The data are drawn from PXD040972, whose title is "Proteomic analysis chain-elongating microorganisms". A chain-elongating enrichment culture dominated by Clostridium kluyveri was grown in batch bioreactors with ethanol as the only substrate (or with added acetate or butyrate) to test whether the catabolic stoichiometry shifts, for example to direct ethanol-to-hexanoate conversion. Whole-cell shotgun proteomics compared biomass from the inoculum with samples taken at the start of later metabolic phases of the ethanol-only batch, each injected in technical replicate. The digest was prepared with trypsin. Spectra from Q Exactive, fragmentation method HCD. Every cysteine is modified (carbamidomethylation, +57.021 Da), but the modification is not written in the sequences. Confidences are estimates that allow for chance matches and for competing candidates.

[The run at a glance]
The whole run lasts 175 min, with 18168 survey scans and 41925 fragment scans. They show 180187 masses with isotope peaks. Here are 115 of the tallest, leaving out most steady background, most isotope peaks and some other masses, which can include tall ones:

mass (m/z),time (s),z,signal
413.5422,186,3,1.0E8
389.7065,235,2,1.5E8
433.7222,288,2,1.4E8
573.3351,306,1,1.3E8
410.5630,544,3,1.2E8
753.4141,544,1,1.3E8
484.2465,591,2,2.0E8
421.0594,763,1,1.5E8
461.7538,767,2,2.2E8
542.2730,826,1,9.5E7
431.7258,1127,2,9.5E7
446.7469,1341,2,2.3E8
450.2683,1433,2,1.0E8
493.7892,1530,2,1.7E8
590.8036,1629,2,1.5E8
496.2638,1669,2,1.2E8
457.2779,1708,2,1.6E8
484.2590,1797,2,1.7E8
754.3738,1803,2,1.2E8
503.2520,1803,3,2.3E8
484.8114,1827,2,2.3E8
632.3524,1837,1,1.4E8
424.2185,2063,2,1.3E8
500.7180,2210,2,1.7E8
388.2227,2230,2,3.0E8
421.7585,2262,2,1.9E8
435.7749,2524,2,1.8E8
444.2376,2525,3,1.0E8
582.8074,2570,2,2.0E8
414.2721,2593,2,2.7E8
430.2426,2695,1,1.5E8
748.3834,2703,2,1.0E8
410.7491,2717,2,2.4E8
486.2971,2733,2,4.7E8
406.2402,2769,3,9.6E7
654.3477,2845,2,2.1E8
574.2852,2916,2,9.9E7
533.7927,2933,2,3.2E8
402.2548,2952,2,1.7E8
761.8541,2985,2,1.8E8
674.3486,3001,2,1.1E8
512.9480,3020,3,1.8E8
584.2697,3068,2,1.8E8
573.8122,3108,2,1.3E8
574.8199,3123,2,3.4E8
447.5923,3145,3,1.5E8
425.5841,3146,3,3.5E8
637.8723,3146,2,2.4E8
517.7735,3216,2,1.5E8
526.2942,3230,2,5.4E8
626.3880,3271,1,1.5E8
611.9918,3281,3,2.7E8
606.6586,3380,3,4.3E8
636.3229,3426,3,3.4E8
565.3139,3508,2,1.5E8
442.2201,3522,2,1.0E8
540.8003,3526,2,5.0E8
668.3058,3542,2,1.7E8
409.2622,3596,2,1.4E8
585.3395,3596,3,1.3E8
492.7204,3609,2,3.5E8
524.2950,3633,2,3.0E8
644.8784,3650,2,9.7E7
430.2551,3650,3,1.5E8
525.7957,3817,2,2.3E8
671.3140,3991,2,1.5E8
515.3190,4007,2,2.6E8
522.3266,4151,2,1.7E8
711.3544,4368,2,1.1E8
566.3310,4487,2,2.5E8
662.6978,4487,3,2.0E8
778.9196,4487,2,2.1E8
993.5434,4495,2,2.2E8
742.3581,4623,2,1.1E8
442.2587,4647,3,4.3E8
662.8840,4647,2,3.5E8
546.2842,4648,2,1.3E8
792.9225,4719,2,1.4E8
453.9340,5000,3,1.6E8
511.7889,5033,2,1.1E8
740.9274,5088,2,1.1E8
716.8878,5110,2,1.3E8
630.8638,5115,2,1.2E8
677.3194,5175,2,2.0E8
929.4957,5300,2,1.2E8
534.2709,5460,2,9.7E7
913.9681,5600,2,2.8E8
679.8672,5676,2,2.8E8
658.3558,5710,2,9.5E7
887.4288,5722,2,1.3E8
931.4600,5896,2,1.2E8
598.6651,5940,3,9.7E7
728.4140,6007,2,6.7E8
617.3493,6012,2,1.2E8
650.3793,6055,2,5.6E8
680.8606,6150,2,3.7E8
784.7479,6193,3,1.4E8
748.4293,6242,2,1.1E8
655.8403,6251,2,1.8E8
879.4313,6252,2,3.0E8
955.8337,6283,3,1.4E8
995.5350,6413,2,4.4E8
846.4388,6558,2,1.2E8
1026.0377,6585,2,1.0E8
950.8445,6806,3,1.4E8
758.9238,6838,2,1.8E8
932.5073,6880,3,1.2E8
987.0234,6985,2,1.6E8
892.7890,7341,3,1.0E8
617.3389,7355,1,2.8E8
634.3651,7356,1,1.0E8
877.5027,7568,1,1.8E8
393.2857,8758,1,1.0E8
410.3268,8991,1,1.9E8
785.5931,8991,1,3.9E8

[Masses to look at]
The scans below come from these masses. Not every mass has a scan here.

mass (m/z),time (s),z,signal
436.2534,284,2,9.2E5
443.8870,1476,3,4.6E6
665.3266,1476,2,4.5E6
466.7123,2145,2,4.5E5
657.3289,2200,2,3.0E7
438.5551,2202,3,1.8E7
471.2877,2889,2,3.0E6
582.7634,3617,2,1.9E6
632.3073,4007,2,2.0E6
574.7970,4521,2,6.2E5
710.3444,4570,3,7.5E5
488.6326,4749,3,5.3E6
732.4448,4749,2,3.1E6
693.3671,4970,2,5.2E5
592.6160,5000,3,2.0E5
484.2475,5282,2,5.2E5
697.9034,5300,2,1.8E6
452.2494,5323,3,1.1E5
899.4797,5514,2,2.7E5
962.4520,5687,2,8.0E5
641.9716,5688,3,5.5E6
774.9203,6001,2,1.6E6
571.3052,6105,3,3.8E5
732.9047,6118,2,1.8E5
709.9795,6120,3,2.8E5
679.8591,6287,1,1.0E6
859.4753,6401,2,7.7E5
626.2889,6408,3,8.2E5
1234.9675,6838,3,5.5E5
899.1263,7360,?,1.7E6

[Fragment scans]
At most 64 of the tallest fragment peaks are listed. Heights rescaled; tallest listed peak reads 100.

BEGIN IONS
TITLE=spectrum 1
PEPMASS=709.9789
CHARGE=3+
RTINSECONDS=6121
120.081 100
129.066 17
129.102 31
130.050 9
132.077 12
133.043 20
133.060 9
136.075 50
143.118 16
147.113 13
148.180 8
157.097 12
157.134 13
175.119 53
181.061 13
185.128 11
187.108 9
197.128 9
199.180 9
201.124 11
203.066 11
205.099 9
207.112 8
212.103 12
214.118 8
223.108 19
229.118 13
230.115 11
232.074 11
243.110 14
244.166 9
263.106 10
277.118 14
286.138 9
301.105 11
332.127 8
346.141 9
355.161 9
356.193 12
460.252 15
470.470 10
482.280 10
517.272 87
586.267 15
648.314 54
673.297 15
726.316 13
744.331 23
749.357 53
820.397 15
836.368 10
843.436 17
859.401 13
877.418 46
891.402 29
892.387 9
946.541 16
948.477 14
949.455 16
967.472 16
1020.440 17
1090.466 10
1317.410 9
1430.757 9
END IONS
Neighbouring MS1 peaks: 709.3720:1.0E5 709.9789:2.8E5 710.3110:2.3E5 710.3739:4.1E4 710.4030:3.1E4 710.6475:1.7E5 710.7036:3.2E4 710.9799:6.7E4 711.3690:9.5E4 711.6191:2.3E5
Peak annotations: 175.12 is y1; 460.25 is y4; 517.27 is y5; 648.31 is y6; 749.36 is y7; 820.40 is y8; 877.42 is y9; 203.07 is b2; 586.27 is b5; 673.30 is b6; 744.33 is b7; 891.40 is b8; 1020.44 is b9; 859.40 is y9-H2O; 332.13 is b3-H2O; 726.32 is b7-H2O; 129.07 is int. AG; 129.10 is int. GV-CO; 157.10 is int. GV; 201.12 is int. VE-CO; 212.10 is int. GAT-H2O; 214.12 is int. GGV; 229.12 is int. VE; 230.12 is int. GAT; 232.07 is int. CA; 277.12 is int. FE; 286.14 is int. GVE; 120.08 is imm. F; 133.04 is imm. C(cam)
Peptide matches:
1. DSFVHSAFECAGATMGGVER - 0.99

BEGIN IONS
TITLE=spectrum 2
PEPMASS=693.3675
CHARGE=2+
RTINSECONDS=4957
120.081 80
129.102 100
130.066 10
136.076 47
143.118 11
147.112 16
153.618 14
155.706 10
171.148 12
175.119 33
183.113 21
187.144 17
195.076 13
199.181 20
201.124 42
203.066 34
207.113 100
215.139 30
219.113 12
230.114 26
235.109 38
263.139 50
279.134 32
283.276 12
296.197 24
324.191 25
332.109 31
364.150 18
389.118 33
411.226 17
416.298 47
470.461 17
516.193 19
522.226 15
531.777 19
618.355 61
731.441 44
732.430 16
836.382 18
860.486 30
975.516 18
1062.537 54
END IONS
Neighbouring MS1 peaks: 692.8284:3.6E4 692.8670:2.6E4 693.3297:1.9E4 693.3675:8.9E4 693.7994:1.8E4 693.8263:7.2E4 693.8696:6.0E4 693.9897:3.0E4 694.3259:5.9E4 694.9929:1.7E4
Peak annotations: 175.12 is y1; 416.30 is y3; 618.36 is y5; 731.44 is y6; 860.49 is y7; 975.52 is y8; 1062.54 is y9; 531.78 is y9++; 324.19 is b3; 411.23 is b4; 183.11 is a2; 296.20 is a3; 332.11 is int. SDE
Peptide matches:
1. [Gln->pyro-Glu]-QVISDELSDKLR - 0.99

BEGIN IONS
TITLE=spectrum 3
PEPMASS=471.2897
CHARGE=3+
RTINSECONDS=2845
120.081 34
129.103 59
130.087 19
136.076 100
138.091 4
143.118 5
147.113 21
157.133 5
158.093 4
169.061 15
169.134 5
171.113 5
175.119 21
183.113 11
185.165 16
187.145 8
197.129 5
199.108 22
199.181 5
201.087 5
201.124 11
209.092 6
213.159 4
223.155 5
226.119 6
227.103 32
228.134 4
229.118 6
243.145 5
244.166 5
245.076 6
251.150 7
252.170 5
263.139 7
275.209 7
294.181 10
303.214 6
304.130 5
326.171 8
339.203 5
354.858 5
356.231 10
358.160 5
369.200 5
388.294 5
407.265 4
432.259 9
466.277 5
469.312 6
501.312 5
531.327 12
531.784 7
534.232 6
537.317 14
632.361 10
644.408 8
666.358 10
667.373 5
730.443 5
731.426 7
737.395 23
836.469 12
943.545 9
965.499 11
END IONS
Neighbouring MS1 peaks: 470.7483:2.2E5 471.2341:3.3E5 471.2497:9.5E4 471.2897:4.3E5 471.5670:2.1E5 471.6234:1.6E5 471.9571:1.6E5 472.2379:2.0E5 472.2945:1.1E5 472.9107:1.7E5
Peak annotations: 147.11 is y1; 275.21 is y2; 388.29 is y3; 632.36 is y5; 943.55 is y8; 228.13 is b2; 356.23 is b3; 469.31 is b4; 129.10 is y1-H2O; 130.09 is y1-NH3; 339.20 is b3-NH3
Peptide matches:
1. LNKIPTIDEIKK - 0.90
Another precursor seems to contribute: EGYPEVAEAYKR, 3+, precursor 471.23. Ions: 175.12 is y1; 303.21 is y2; 466.28 is y3; 537.32 is y4; 666.36 is y5; 737.40 is y6; 836.47 is y7

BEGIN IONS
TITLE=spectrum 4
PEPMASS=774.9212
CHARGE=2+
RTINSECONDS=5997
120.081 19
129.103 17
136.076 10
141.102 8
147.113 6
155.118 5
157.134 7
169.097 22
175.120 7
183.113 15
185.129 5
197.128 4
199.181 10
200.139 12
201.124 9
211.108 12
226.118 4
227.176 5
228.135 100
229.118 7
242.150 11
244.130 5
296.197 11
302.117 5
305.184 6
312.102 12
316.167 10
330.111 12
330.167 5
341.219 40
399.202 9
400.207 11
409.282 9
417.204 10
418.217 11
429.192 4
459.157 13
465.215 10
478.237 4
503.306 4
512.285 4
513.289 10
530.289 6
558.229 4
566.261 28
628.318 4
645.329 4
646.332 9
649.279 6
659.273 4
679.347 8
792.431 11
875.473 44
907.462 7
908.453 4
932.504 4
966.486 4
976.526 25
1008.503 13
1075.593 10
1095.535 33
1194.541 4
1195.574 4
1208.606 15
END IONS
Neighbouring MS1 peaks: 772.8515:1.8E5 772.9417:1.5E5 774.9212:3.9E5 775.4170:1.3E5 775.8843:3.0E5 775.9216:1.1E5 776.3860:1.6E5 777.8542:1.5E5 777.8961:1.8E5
Peak annotations: 147.11 is y1; 305.18 is y3; 465.22 is y4; 566.26 is y5; 679.35 is y6; 792.43 is y7; 907.46 is y8; 1008.50 is y9; 1095.54 is y10; 1208.61 is y11; 228.14 is b2; 341.22 is b3; 129.10 is y1-H2O; 211.11 is b2-NH3; 200.14 is a2; 330.17 is int. TDL
Peptide matches:
1. LNLLSTDLITCTGK - 0.99

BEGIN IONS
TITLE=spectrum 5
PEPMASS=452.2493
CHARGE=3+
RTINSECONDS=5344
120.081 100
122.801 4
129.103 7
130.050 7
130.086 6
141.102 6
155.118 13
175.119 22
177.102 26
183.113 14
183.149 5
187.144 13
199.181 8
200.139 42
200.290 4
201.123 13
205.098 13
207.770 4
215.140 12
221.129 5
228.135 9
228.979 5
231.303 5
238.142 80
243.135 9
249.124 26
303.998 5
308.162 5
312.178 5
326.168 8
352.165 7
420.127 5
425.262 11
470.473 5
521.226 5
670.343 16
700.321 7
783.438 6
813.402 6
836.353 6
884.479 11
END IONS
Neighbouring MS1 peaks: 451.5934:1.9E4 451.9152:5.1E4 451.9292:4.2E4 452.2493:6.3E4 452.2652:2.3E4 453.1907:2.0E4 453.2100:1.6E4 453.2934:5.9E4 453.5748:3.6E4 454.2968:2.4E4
Peak annotations: 175.12 is y1; 312.18 is y2; 425.26 is y3; 670.34 is y5; 884.48 is y7; 228.14 is b2; 200.14 is a2
Peptide matches:
1. NILETINMIHR via the M+1 peak - 0.99

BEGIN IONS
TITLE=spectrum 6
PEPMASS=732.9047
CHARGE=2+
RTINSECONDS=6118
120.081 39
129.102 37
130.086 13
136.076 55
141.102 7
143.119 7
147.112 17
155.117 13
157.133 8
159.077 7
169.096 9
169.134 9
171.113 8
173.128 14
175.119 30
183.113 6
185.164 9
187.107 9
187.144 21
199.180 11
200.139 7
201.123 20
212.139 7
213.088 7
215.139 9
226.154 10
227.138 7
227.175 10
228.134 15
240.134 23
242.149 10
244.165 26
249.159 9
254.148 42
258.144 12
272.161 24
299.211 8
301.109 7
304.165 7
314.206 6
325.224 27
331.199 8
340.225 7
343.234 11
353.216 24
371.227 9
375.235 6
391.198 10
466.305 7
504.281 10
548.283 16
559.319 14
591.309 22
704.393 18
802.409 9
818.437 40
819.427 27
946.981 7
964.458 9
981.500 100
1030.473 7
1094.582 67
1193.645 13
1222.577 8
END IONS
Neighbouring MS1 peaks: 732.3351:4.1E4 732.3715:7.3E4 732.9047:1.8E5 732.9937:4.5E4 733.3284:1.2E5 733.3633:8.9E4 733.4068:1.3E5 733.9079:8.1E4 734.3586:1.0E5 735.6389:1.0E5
Peak annotations: 175.12 is y1; 375.24 is y3; 504.28 is y4; 591.31 is y5; 704.39 is y6; 818.44 is y7; 981.50 is y8; 1094.58 is y9; 1193.65 is y10; 171.11 is b2; 272.16 is b3; 371.23 is b4; 254.15 is b3-H2O; 353.22 is b4-H2O; 466.31 is b5-H2O; 143.12 is a2; 244.17 is a3; 343.23 is a4; 159.08 is int. GT; 173.13 is int. TV-CO; 183.11 is int. TV-H2O; 200.14 is int. NL-CO; 201.12 is int. TV; 228.13 is int. NL; 240.13 is int. GTV-H2O; 258.14 is int. GTV; 314.21 is int. TVL; 391.20 is int. LYN; 136.08 is imm. Y
Peptide matches:
1. LGTVLYNLSESLR - 0.99

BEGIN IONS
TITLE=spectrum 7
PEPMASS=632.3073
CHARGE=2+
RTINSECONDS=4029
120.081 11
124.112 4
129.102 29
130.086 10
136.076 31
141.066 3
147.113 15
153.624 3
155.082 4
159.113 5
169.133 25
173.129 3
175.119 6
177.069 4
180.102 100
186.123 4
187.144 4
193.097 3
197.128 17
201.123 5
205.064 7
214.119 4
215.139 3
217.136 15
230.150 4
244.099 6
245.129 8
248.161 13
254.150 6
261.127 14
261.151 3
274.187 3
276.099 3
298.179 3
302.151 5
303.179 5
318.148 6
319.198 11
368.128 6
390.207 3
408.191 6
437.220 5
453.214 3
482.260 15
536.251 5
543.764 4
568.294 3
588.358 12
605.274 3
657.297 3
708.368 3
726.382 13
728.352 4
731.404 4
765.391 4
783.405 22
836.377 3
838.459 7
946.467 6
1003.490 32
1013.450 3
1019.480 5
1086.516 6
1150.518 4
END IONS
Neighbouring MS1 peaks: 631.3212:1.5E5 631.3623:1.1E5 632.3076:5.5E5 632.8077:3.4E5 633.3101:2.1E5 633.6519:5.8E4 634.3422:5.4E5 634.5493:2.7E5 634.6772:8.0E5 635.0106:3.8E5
Peak annotations: 147.11 is y1; 248.16 is y2; 319.20 is y3; 482.26 is y4; 726.38 is y6; 783.41 is y7; 946.47 is y8; 1003.49 is y9; 1150.52 is y10; 261.13 is b2; 318.15 is b3; 129.10 is y1-H2O; 130.09 is y1-NH3; 230.15 is y2-H2O; 708.37 is y6-H2O; 765.39 is y7-H2O; 197.13 is b2-CH4SO; 254.15 is b3-CH4SO; 302.15 is int. GPF; 368.13 is int. M[Oxidation]GY; 408.19 is int. PFY; 120.08 is imm. F; 136.08 is imm. Y
Peptide matches:
1. IM[Oxidation]GYGPFYATK - 0.99

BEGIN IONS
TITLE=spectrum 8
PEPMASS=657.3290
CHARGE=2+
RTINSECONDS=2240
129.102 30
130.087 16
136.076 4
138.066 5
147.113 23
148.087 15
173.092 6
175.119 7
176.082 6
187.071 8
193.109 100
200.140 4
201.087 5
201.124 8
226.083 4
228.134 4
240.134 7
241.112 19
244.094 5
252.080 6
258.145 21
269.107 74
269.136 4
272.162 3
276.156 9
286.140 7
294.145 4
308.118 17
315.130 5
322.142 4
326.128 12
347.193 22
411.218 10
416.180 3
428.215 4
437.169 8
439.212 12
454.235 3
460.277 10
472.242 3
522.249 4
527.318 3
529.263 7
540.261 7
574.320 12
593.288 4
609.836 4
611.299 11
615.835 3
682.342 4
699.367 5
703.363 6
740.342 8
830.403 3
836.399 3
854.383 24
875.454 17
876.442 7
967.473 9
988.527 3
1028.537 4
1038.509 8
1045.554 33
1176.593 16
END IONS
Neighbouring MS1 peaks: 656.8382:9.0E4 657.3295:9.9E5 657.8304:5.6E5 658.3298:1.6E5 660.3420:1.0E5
Peak annotations: 147.11 is y1; 276.16 is y2; 347.19 is y3; 460.28 is y4; 574.32 is y5; 703.36 is y6; 875.45 is y8; 988.53 is y9; 1045.55 is y10; 1176.59 is y11; 269.11 is b2; 326.13 is b3; 439.21 is b4; 540.26 is b5; 611.30 is b6; 740.34 is b7; 854.38 is b8; 967.47 is b9; 1038.51 is b10; 129.10 is y1-H2O; 130.09 is y1-NH3; 258.15 is y2-H2O; 308.12 is b3-H2O; 522.25 is b5-H2O; 593.29 is b6-H2O; 241.11 is a2; 411.22 is a4; 173.09 is int. TA; 200.14 is int. NI-CO; 201.09 is int. AE; 226.08 is int. EN-H2O; 228.13 is int. NI; 244.09 is int. EN; 272.16 is int. GIT; 315.13 is int. AEN; 416.18 is int. TAEN; 428.22 is int. AENI
Peptide matches:
1. HMGITAENIAEK - 0.90
2. HMGITAENLAEK - 0.10
These differ only by I and L, which have the same mass.

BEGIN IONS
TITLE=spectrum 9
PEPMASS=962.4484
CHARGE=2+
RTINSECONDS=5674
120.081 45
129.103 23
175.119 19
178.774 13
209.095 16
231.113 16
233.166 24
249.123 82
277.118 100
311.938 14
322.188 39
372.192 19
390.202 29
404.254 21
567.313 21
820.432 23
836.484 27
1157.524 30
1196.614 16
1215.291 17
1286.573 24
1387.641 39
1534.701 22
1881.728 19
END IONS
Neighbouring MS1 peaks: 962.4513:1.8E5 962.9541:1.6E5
Peak annotations: 404.25 is y3; 567.31 is y4; 1286.57 is y10; 1387.64 is y11; 1534.70 is y12; 277.12 is b2; 390.20 is b3; 129.10 is y1-H2O; 372.19 is b3-H2O; 249.12 is a2; 120.08 is imm. F
Peptide matches:
1. EFIFTEGEQEFYKEK - 0.90

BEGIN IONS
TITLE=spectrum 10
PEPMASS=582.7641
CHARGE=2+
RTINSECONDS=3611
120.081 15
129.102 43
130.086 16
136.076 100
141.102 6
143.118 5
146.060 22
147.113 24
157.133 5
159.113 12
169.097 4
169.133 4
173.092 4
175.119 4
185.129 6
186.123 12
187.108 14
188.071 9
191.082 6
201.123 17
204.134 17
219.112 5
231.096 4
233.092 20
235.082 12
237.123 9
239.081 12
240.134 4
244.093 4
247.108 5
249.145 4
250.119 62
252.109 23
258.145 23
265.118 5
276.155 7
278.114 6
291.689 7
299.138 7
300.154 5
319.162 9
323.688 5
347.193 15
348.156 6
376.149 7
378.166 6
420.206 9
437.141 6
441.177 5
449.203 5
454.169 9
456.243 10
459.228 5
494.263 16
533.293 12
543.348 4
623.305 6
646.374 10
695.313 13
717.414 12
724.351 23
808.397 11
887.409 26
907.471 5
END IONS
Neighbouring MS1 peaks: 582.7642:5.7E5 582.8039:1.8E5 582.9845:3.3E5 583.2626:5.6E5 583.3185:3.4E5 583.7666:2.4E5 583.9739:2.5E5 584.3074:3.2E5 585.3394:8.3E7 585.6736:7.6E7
Peak annotations: 147.11 is y1; 276.16 is y2; 347.19 is y3; 494.26 is y4; 623.31 is y5; 724.35 is y6; 887.41 is y7; 278.11 is b2; 441.18 is b3; 129.10 is y1-H2O; 130.09 is y1-NH3; 258.15 is y2-H2O; 250.12 is a2; 219.11 is int. FA; 231.10 is int. TE; 237.12 is int. YT-CO; 247.11 is int. YT-H2O; 265.12 is int. YT; 348.16 is int. EFA; 378.17 is int. TEF; 449.20 is int. TEFA; 120.08 is imm. F; 136.08 is imm. Y
Peptide matches:
1. NYYTEFAEK - 0.99
Another precursor seems to contribute: RKEM[Oxidation]LQDIAILTDGK, 3+, precursor 582.98. Ions: 204.13 is y2; 319.16 is y3; 420.21 is y4; 533.29 is y5; 646.37 is y6; 717.41 is y7

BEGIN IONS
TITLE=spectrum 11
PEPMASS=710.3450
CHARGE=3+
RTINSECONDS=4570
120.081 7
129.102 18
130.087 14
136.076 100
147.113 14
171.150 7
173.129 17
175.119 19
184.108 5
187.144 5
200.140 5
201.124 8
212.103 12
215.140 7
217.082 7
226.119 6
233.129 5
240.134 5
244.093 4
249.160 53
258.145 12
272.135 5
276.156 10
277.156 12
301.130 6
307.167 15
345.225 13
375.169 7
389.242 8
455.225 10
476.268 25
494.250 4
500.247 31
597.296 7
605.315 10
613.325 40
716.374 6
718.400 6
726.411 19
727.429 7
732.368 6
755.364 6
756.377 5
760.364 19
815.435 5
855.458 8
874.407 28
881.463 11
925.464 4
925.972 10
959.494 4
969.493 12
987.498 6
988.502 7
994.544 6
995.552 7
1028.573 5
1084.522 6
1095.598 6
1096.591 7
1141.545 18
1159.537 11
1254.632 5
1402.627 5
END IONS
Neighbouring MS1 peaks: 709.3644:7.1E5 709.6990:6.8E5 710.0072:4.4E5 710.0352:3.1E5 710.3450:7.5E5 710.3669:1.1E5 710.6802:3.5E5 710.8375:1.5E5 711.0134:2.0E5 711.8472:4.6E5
Peak annotations: 175.12 is y1; 345.23 is y3; 476.27 is y4; 613.33 is y5; 307.17 is y5++; 726.41 is y6; 855.46 is y7; 969.49 is y8; 1084.52 is y9; 1141.55 is y10; 1254.63 is y11; 272.14 is b2; 500.25 is b4; 597.30 is b5; 760.36 is b6; 874.41 is b7; 987.50 is b8; 494.25 is b8++; 1159.54 is b10; 1402.63 is b12; 732.37 is a6; 959.49 is a8; 244.09 is int. NE; 375.17 is int. PYN; 136.08 is imm. Y; 988.50 is b8 M+1
Peptide matches:
1. DRVEPYNLGDNEIHMAVR via the M+1 peak - 0.99

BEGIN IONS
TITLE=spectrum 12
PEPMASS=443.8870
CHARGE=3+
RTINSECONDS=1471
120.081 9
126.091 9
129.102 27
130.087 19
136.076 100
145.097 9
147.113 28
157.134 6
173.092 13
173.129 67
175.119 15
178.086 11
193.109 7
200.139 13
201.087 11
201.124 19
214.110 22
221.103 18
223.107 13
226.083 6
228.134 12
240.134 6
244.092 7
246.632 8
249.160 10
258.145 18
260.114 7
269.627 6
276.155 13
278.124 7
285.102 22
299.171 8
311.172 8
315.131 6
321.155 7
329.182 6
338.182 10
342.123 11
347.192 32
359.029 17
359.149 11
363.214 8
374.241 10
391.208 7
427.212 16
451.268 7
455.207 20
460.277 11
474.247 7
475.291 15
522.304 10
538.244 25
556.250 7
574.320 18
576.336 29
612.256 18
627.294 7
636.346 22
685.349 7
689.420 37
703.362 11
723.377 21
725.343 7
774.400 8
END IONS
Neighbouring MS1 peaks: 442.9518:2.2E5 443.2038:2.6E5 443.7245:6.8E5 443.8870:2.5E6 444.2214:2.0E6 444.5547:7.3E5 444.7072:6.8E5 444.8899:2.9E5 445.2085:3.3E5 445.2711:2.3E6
Against scan 8, the neutral mass is about 16.00 Da heavier. Shared peaks include that scan's y1, y2, y3, y4, y5 and y6. Moved by the same mass: that scan's b2 to 285.10, b3 to 342.12, b4 to 455.21, b5 to 556.25, b6 to 627.29.
Peak annotations: 147.11 is y1; 276.16 is y2; 347.19 is y3; 460.28 is y4; 574.32 is y5; 703.36 is y6; 774.40 is y7; 285.10 is b2; 342.12 is b3; 455.21 is b4; 556.25 is b5; 627.29 is b6; 129.10 is y1-H2O; 130.09 is y1-NH3; 258.15 is y2-H2O; 329.18 is y3-H2O; 685.35 is y6-H2O; 221.10 is b2-CH4SO; 278.12 is b3-CH4SO; 391.21 is b4-CH4SO; 538.24 is b5-H2O; 269.63 is b5-H2O++; 427.21 is a4; 299.17 is int. NIA; 315.13 is int. AEN
Peptide matches:
1. HM[Oxidation]GITAENIAEK - 0.90
2. HM[Oxidation]GITAENLAEK - 0.10
These differ only by I and L, which have the same mass.

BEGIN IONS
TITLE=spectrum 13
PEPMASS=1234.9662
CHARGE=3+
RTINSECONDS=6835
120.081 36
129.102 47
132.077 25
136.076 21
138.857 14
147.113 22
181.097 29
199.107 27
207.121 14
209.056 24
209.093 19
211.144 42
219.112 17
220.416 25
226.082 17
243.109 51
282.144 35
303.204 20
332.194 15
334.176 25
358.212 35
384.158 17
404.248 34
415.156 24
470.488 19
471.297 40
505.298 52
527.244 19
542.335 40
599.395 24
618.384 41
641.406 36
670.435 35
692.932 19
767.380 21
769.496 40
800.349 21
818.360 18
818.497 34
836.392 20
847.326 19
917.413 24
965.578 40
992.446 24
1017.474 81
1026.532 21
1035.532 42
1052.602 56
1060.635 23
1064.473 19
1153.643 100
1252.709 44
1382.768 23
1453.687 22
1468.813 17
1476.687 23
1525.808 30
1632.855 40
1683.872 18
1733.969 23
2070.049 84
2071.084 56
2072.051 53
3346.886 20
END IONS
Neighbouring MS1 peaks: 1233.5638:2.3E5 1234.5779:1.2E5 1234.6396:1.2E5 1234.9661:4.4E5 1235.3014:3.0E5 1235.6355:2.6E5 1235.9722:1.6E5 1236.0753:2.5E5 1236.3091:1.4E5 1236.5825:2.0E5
Peak annotations: 147.11 is y1; 303.20 is y3; 404.25 is y4; 505.30 is y5; 618.38 is y6; 818.50 is y8; 965.58 is y9; 1052.60 is y10; 1153.64 is y11; 1252.71 is y12; 1468.81 is y14; 1525.81 is y15; 1683.87 is y17; 2070.05 is y21; 1035.53 is y21++; 243.11 is b2; 415.16 is b4; 992.45 is b10; 767.38 is b15++; 1632.86 is b16; 129.10 is y1-H2O; 1026.53 is y21-H2O++; 226.08 is b2-NH3; 847.33 is b9-NH3; 181.10 is int. PT-H2O; 199.11 is int. PT; 211.14 is int. PL; 332.19 is int. FIA; 358.21 is int. PLF; 471.30 is int. PLFI; 542.34 is int. PLFIA; 641.41 is int. PLFIAV; 120.08 is imm. F; 136.08 is imm. Y
Peptide matches:
1. NQGDASGYAKPLFIAVPTTSGTGSEVTSFSIITTGVK via the M+1 peak - 0.99

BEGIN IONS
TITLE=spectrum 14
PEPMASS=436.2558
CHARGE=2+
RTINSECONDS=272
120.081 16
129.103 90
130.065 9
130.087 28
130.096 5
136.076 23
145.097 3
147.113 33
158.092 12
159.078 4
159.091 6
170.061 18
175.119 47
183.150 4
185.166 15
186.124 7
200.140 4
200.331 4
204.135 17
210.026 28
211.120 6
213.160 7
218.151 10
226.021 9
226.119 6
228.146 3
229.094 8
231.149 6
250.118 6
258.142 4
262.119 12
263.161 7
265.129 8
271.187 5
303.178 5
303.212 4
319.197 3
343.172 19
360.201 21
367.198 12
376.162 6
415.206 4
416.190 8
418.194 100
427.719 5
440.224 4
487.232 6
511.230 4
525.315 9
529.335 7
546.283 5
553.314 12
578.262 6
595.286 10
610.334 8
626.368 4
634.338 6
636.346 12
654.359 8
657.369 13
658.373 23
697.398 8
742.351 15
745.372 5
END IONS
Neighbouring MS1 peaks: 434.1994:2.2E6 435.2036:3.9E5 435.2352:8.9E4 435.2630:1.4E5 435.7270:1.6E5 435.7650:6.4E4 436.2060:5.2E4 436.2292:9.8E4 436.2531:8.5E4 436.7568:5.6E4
Peak annotations: 147.11 is y1; 218.15 is y2; 319.20 is y3; 529.34 is y5; 228.15 is b2; 343.17 is b3; 440.22 is b4; 553.31 is b5; 654.36 is b6; 129.10 is y1-H2O; 130.09 is y1-NH3; 200.14 is y2-H2O; 211.12 is b2-NH3; 636.35 is b6-H2O; 525.32 is a5
Peptide matches:
1. ARDPITAK - 0.85

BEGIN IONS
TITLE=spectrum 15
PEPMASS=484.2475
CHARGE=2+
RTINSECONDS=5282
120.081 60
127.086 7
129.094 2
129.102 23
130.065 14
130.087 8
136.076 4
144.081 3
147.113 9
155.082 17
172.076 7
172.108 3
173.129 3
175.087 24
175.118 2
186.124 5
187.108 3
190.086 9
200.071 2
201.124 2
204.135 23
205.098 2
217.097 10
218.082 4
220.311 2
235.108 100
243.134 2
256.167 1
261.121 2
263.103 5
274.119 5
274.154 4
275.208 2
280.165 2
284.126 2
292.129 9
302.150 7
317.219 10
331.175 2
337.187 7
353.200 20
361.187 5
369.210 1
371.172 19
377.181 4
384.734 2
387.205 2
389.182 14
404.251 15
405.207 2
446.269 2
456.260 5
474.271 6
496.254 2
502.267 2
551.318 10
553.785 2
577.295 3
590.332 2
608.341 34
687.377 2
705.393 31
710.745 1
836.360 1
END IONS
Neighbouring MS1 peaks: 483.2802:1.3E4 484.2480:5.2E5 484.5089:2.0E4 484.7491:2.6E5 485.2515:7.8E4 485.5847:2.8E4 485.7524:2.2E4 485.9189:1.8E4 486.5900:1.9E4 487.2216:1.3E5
Peak annotations: 147.11 is y1; 204.14 is y2; 317.22 is y3; 404.25 is y4; 551.32 is y5; 608.34 is y6; 705.39 is y7; 353.20 is y7++; 263.10 is b2; 129.10 is y1-H2O; 130.09 is y1-NH3; 186.12 is y2-H2O; 187.11 is y2-NH3; 590.33 is y6-H2O; 687.38 is y7-H2O; 235.11 is a2; 127.09 is int. PG-CO; 155.08 is int. PG; 173.13 is int. SI-CO; 201.12 is int. SI; 205.10 is int. GF; 274.12 is int. GFS-H2O; 292.13 is int. GFS; 302.15 is int. FPG; 389.18 is int. PGFS; 502.27 is int. PGFSI; 120.08 is imm. F
Peptide matches:
1. DFPGFSIGK - 0.99

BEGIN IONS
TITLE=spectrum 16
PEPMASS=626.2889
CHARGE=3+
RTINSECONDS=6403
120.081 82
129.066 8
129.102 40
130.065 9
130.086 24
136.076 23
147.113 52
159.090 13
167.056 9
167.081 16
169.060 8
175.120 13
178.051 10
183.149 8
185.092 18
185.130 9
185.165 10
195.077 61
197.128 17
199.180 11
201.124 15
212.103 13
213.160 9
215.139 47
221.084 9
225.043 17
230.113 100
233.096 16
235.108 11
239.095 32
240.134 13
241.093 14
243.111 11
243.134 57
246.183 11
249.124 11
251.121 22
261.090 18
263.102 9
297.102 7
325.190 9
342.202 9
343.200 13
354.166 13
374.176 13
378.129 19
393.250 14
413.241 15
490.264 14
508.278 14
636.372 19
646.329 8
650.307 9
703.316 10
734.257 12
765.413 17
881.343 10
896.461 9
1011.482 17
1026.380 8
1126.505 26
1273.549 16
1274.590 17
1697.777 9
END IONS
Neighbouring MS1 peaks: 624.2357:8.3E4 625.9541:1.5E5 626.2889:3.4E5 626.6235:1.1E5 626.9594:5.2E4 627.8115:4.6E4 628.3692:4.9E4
Peak annotations: 147.11 is y1; 246.18 is y2; 393.25 is y3; 197.13 is y3++; 508.28 is y4; 636.37 is y5; 765.41 is y6; 896.46 is y7; 1011.48 is y8; 1126.51 is y9; 230.11 is b2; 343.20 is b3; 129.10 is y1-H2O; 130.09 is y1-NH3; 490.26 is y4-H2O; 212.10 is b2-H2O; 325.19 is b3-H2O; 374.18 is int. LEM; 378.13 is int. FDD; 120.08 is imm. F
Peptide matches:
1. TQLEMFDDMEKDFVK via the M+1 peak - 0.99

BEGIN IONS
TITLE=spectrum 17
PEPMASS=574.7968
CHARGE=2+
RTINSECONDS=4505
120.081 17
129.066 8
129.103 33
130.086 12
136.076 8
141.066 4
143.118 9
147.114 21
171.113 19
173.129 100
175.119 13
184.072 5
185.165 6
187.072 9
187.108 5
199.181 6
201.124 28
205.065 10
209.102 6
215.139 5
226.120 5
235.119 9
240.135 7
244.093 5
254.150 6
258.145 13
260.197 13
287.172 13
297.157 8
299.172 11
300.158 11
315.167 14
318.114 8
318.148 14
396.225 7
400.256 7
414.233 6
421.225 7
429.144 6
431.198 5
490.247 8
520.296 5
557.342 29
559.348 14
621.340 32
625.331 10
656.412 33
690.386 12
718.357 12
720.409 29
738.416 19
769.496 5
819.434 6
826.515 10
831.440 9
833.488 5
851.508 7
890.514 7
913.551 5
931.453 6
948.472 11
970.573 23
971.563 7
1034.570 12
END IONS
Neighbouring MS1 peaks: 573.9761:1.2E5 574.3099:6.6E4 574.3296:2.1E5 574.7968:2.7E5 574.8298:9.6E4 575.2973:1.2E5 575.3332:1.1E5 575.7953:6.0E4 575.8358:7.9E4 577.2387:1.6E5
Peak annotations: 147.11 is y1; 260.20 is y2; 559.35 is y5; 690.39 is y6; 819.43 is y7; 948.47 is y8; 201.12 is b2; 129.10 is y1-H2O; 130.09 is y1-NH3; 931.45 is y8-NH3; 173.13 is a2; 300.16 is int. GEI; 318.11 is int. EMG; 431.20 is int. MGEI
Peptide matches:
1. SLEEMGEIIK - 0.99
Another precursor seems to contribute: IGSGLVTVM[Oxidation]VR, 2+, precursor 574.33. Ions: 171.11 is b2; 175.12 is y1; 258.15 is b3; 315.17 is b4; 421.23 is y3; 520.30 is y4; 621.34 is y5; 720.41 is y6; 890.51 is y8; 1034.57 is y10

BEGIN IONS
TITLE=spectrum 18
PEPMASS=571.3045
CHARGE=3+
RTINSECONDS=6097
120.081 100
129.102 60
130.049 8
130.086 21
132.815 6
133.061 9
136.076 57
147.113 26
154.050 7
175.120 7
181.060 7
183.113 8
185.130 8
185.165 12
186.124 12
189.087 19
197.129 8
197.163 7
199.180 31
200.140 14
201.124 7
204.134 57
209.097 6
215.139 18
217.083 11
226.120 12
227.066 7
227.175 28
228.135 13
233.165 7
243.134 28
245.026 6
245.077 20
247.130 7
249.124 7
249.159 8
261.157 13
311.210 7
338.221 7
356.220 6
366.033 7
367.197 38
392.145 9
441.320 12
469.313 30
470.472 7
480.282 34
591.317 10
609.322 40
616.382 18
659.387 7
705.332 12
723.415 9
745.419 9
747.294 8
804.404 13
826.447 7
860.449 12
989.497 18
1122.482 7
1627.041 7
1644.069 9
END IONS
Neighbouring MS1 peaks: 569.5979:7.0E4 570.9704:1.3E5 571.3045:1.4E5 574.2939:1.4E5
Peak annotations: 147.11 is y1; 204.13 is y2; 367.20 is y3; 480.28 is y4; 609.32 is y5; 469.31 is b4; 616.38 is b5; 745.42 is b6; 860.45 is b7; 989.50 is b8; 129.10 is y1-H2O; 130.09 is y1-NH3; 186.12 is y2-H2O; 591.32 is y5-H2O; 338.22 is b3-H2O; 441.32 is a4; 200.14 is int. LN-CO; 215.14 is int. EI-CO; 217.08 is int. ED-CO; 227.07 is int. ED-H2O; 228.14 is int. LN; 243.13 is int. EI; 245.08 is int. ED; 356.22 is int. IEL; 392.15 is int. FED; 120.08 is imm. F; 136.08 is imm. Y
Peptide matches:
1. KLNIFEDEIELYGK via the M+1 peak - 0.99

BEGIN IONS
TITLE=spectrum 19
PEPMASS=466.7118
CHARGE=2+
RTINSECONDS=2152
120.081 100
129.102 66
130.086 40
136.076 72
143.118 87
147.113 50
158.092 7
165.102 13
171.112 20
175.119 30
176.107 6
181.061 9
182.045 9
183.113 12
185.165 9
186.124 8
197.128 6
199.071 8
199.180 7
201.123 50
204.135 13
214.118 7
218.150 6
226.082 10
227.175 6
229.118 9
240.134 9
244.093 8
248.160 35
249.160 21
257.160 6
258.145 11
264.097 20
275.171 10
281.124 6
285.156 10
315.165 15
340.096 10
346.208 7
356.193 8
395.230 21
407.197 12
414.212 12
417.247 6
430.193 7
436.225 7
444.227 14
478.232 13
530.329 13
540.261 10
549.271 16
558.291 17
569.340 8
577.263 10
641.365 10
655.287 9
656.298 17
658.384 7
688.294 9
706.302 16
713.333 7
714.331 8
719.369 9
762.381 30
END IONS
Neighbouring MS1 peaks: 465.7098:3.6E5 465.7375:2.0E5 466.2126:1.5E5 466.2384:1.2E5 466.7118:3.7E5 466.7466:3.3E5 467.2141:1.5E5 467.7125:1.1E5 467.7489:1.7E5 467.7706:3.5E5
Peak annotations: 147.11 is y1; 248.16 is y2; 395.23 is y3; 558.29 is y4; 244.09 is b2; 129.10 is y1-H2O; 130.09 is y1-NH3; 226.08 is b2-H2O; 120.08 is imm. F; 136.08 is imm. Y
Peptide matches:
1. ENMYFTK - 0.98

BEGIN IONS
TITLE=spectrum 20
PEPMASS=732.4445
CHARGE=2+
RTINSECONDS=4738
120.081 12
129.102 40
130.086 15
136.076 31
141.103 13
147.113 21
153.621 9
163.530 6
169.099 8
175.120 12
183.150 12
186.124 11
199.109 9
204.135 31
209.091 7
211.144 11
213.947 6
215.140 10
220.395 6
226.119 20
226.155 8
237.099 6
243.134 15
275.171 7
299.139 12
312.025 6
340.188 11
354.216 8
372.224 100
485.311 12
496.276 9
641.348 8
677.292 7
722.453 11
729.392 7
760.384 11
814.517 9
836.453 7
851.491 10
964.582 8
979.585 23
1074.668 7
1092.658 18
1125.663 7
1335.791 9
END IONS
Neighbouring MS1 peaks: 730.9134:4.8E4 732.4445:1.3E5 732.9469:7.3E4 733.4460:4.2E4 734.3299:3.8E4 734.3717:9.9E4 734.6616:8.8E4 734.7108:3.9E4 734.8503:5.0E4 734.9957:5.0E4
Peak annotations: 147.11 is y1; 204.14 is y2; 275.17 is y3; 372.22 is y4; 485.31 is y5; 1125.66 is y11; 1335.79 is y13; 226.16 is b2; 979.59 is b9; 1092.66 is b10; 129.10 is y1-H2O; 130.09 is y1-NH3; 186.12 is y2-H2O; 354.22 is y4-H2O; 1074.67 is b10-H2O; 141.10 is int. PA-CO; 169.10 is int. PA; 183.15 is int. PI-CO; 211.14 is int. PI; 215.14 is int. IE-CO; 226.12 is int. PAG; 243.13 is int. IE; 340.19 is int. PIE; 496.28 is int. PIEGV
Peptide matches:
1. KPIEGVLLEIPAGK - 0.99

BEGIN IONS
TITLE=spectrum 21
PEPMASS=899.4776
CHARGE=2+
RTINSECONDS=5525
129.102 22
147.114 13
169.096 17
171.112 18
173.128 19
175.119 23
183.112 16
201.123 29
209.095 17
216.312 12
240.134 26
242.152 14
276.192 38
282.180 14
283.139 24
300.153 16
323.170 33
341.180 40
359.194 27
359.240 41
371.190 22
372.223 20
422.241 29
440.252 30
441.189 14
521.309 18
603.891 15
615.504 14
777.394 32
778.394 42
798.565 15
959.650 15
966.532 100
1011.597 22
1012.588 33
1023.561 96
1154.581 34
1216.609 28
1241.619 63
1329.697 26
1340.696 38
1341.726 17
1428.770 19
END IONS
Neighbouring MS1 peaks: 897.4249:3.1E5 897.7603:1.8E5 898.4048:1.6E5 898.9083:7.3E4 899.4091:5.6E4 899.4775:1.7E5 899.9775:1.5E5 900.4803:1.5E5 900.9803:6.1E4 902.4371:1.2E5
Peak annotations: 175.12 is y1; 359.24 is y3; 966.53 is y9; 1023.56 is y10; 1241.62 is y12; 1340.70 is y13; 359.19 is b4; 1154.58 is b12; 240.13 is b3-H2O; 341.18 is b4-H2O; 440.25 is b5-H2O; 171.11 is int. AV; 173.13 is int. TV-CO; 183.11 is int. TV-H2O; 201.12 is int. TV; 300.15 is int. DAL; 323.17 is int. PPQ
Peptide matches:
1. GTVTVVSMGPPQAVDALR - 0.90

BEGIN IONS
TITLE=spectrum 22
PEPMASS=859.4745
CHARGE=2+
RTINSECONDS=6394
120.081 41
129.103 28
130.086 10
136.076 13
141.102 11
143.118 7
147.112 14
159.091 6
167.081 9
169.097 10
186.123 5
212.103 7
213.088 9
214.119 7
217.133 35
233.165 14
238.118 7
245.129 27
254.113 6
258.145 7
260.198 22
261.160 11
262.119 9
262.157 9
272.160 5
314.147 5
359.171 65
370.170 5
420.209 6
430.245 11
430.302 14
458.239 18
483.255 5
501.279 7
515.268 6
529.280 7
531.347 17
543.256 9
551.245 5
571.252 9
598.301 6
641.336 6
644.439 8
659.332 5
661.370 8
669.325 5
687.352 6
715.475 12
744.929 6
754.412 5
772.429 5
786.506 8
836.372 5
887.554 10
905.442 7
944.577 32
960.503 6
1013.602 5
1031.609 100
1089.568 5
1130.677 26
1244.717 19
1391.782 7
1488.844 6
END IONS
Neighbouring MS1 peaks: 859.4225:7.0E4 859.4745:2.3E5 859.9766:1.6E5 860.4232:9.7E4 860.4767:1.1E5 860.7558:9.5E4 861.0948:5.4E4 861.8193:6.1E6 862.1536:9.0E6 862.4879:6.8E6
Peak annotations: 147.11 is y1; 260.20 is y2; 430.30 is y4; 531.35 is y5; 644.44 is y6; 715.48 is y7; 786.51 is y8; 887.55 is y9; 944.58 is y10; 1031.61 is y11; 1130.68 is y12; 1244.72 is y13; 1391.78 is y14; 1488.84 is y15; 744.93 is y15++; 687.35 is b7; 129.10 is y1-H2O; 130.09 is y1-NH3; 1013.60 is y11-H2O; 212.10 is b3-H2O; 571.25 is b6-NH3; 669.33 is b7-H2O; 141.10 is int. AP-CO; 169.10 is int. AP; 186.12 is int. NV-CO; 214.12 is int. NV; 217.13 is int. PF-CO; 245.13 is int. PF; 262.12 is int. FN; 272.16 is int. LTG; 359.17 is int. PFN; 458.24 is int. PFNV; 120.08 is imm. F
Peptide matches:
1. ASAPFNVSGTAALTGILK - 0.99

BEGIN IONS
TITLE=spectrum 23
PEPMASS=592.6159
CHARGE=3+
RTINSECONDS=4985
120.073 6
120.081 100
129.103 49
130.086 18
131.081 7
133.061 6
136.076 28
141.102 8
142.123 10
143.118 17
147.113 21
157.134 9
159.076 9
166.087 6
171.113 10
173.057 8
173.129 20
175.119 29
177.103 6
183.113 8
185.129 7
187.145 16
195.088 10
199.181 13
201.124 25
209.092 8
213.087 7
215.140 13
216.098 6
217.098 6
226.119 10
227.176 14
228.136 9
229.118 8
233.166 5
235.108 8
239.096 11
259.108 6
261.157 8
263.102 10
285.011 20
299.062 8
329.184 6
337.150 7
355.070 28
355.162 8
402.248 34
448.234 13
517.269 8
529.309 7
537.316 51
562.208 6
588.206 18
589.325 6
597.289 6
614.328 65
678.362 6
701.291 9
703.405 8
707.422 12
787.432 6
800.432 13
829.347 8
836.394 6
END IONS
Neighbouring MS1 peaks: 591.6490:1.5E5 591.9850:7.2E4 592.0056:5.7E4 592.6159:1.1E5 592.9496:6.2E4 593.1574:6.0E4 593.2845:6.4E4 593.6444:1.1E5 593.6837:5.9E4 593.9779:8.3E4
Peak annotations: 175.12 is y1; 402.25 is y3; 517.27 is y4; 614.33 is y5; 800.43 is y7; 195.09 is b2; 588.21 is b5; 701.29 is b6; 829.35 is b7; 120.08 is imm. F; 136.08 is imm. Y
Peptide matches:
1. GHYDDLQFSVPDVQR - 0.99

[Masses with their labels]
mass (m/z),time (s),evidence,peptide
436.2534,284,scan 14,ARDPITAK
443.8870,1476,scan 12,HM[Oxidation]GITAENIAEK
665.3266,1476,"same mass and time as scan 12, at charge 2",HM[Oxidation]GITAENIAEK
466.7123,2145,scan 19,ENMYFTK
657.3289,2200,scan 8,HMGITAENIAEK
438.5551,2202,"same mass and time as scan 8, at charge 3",HMGITAENIAEK
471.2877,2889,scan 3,LNKIPTIDEIKK
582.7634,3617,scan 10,NYYTEFAEK
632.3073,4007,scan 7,IM[Oxidation]GYGPFYATK
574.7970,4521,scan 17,SLEEMGEIIK
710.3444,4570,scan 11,DRVEPYNLGDNEIHMAVR via the M+1 peak
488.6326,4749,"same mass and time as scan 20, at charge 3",KPIEGVLLEIPAGK
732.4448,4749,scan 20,KPIEGVLLEIPAGK
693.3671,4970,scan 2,[Gln->pyro-Glu]-QVISDELSDKLR
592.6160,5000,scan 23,GHYDDLQFSVPDVQR
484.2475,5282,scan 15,DFPGFSIGK
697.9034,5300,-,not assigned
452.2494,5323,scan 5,NILETINMIHR via the M+1 peak
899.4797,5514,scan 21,GTVTVVSMGPPQAVDALR
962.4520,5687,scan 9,EFIFTEGEQEFYKEK
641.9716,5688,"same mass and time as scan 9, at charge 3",EFIFTEGEQEFYKEK
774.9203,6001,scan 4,LNLLSTDLITCTGK
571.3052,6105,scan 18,KLNIFEDEIELYGK via the M+1 peak
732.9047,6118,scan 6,LGTVLYNLSESLR
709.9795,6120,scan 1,DSFVHSAFECAGATMGGVER
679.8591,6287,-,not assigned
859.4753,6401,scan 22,ASAPFNVSGTAALTGILK
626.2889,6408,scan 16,TQLEMFDDMEKDFVK via the M+1 peak
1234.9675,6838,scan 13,NQGDASGYAKPLFIAVPTTSGTGSEVTSFSIITTGVK via the M+1 peak
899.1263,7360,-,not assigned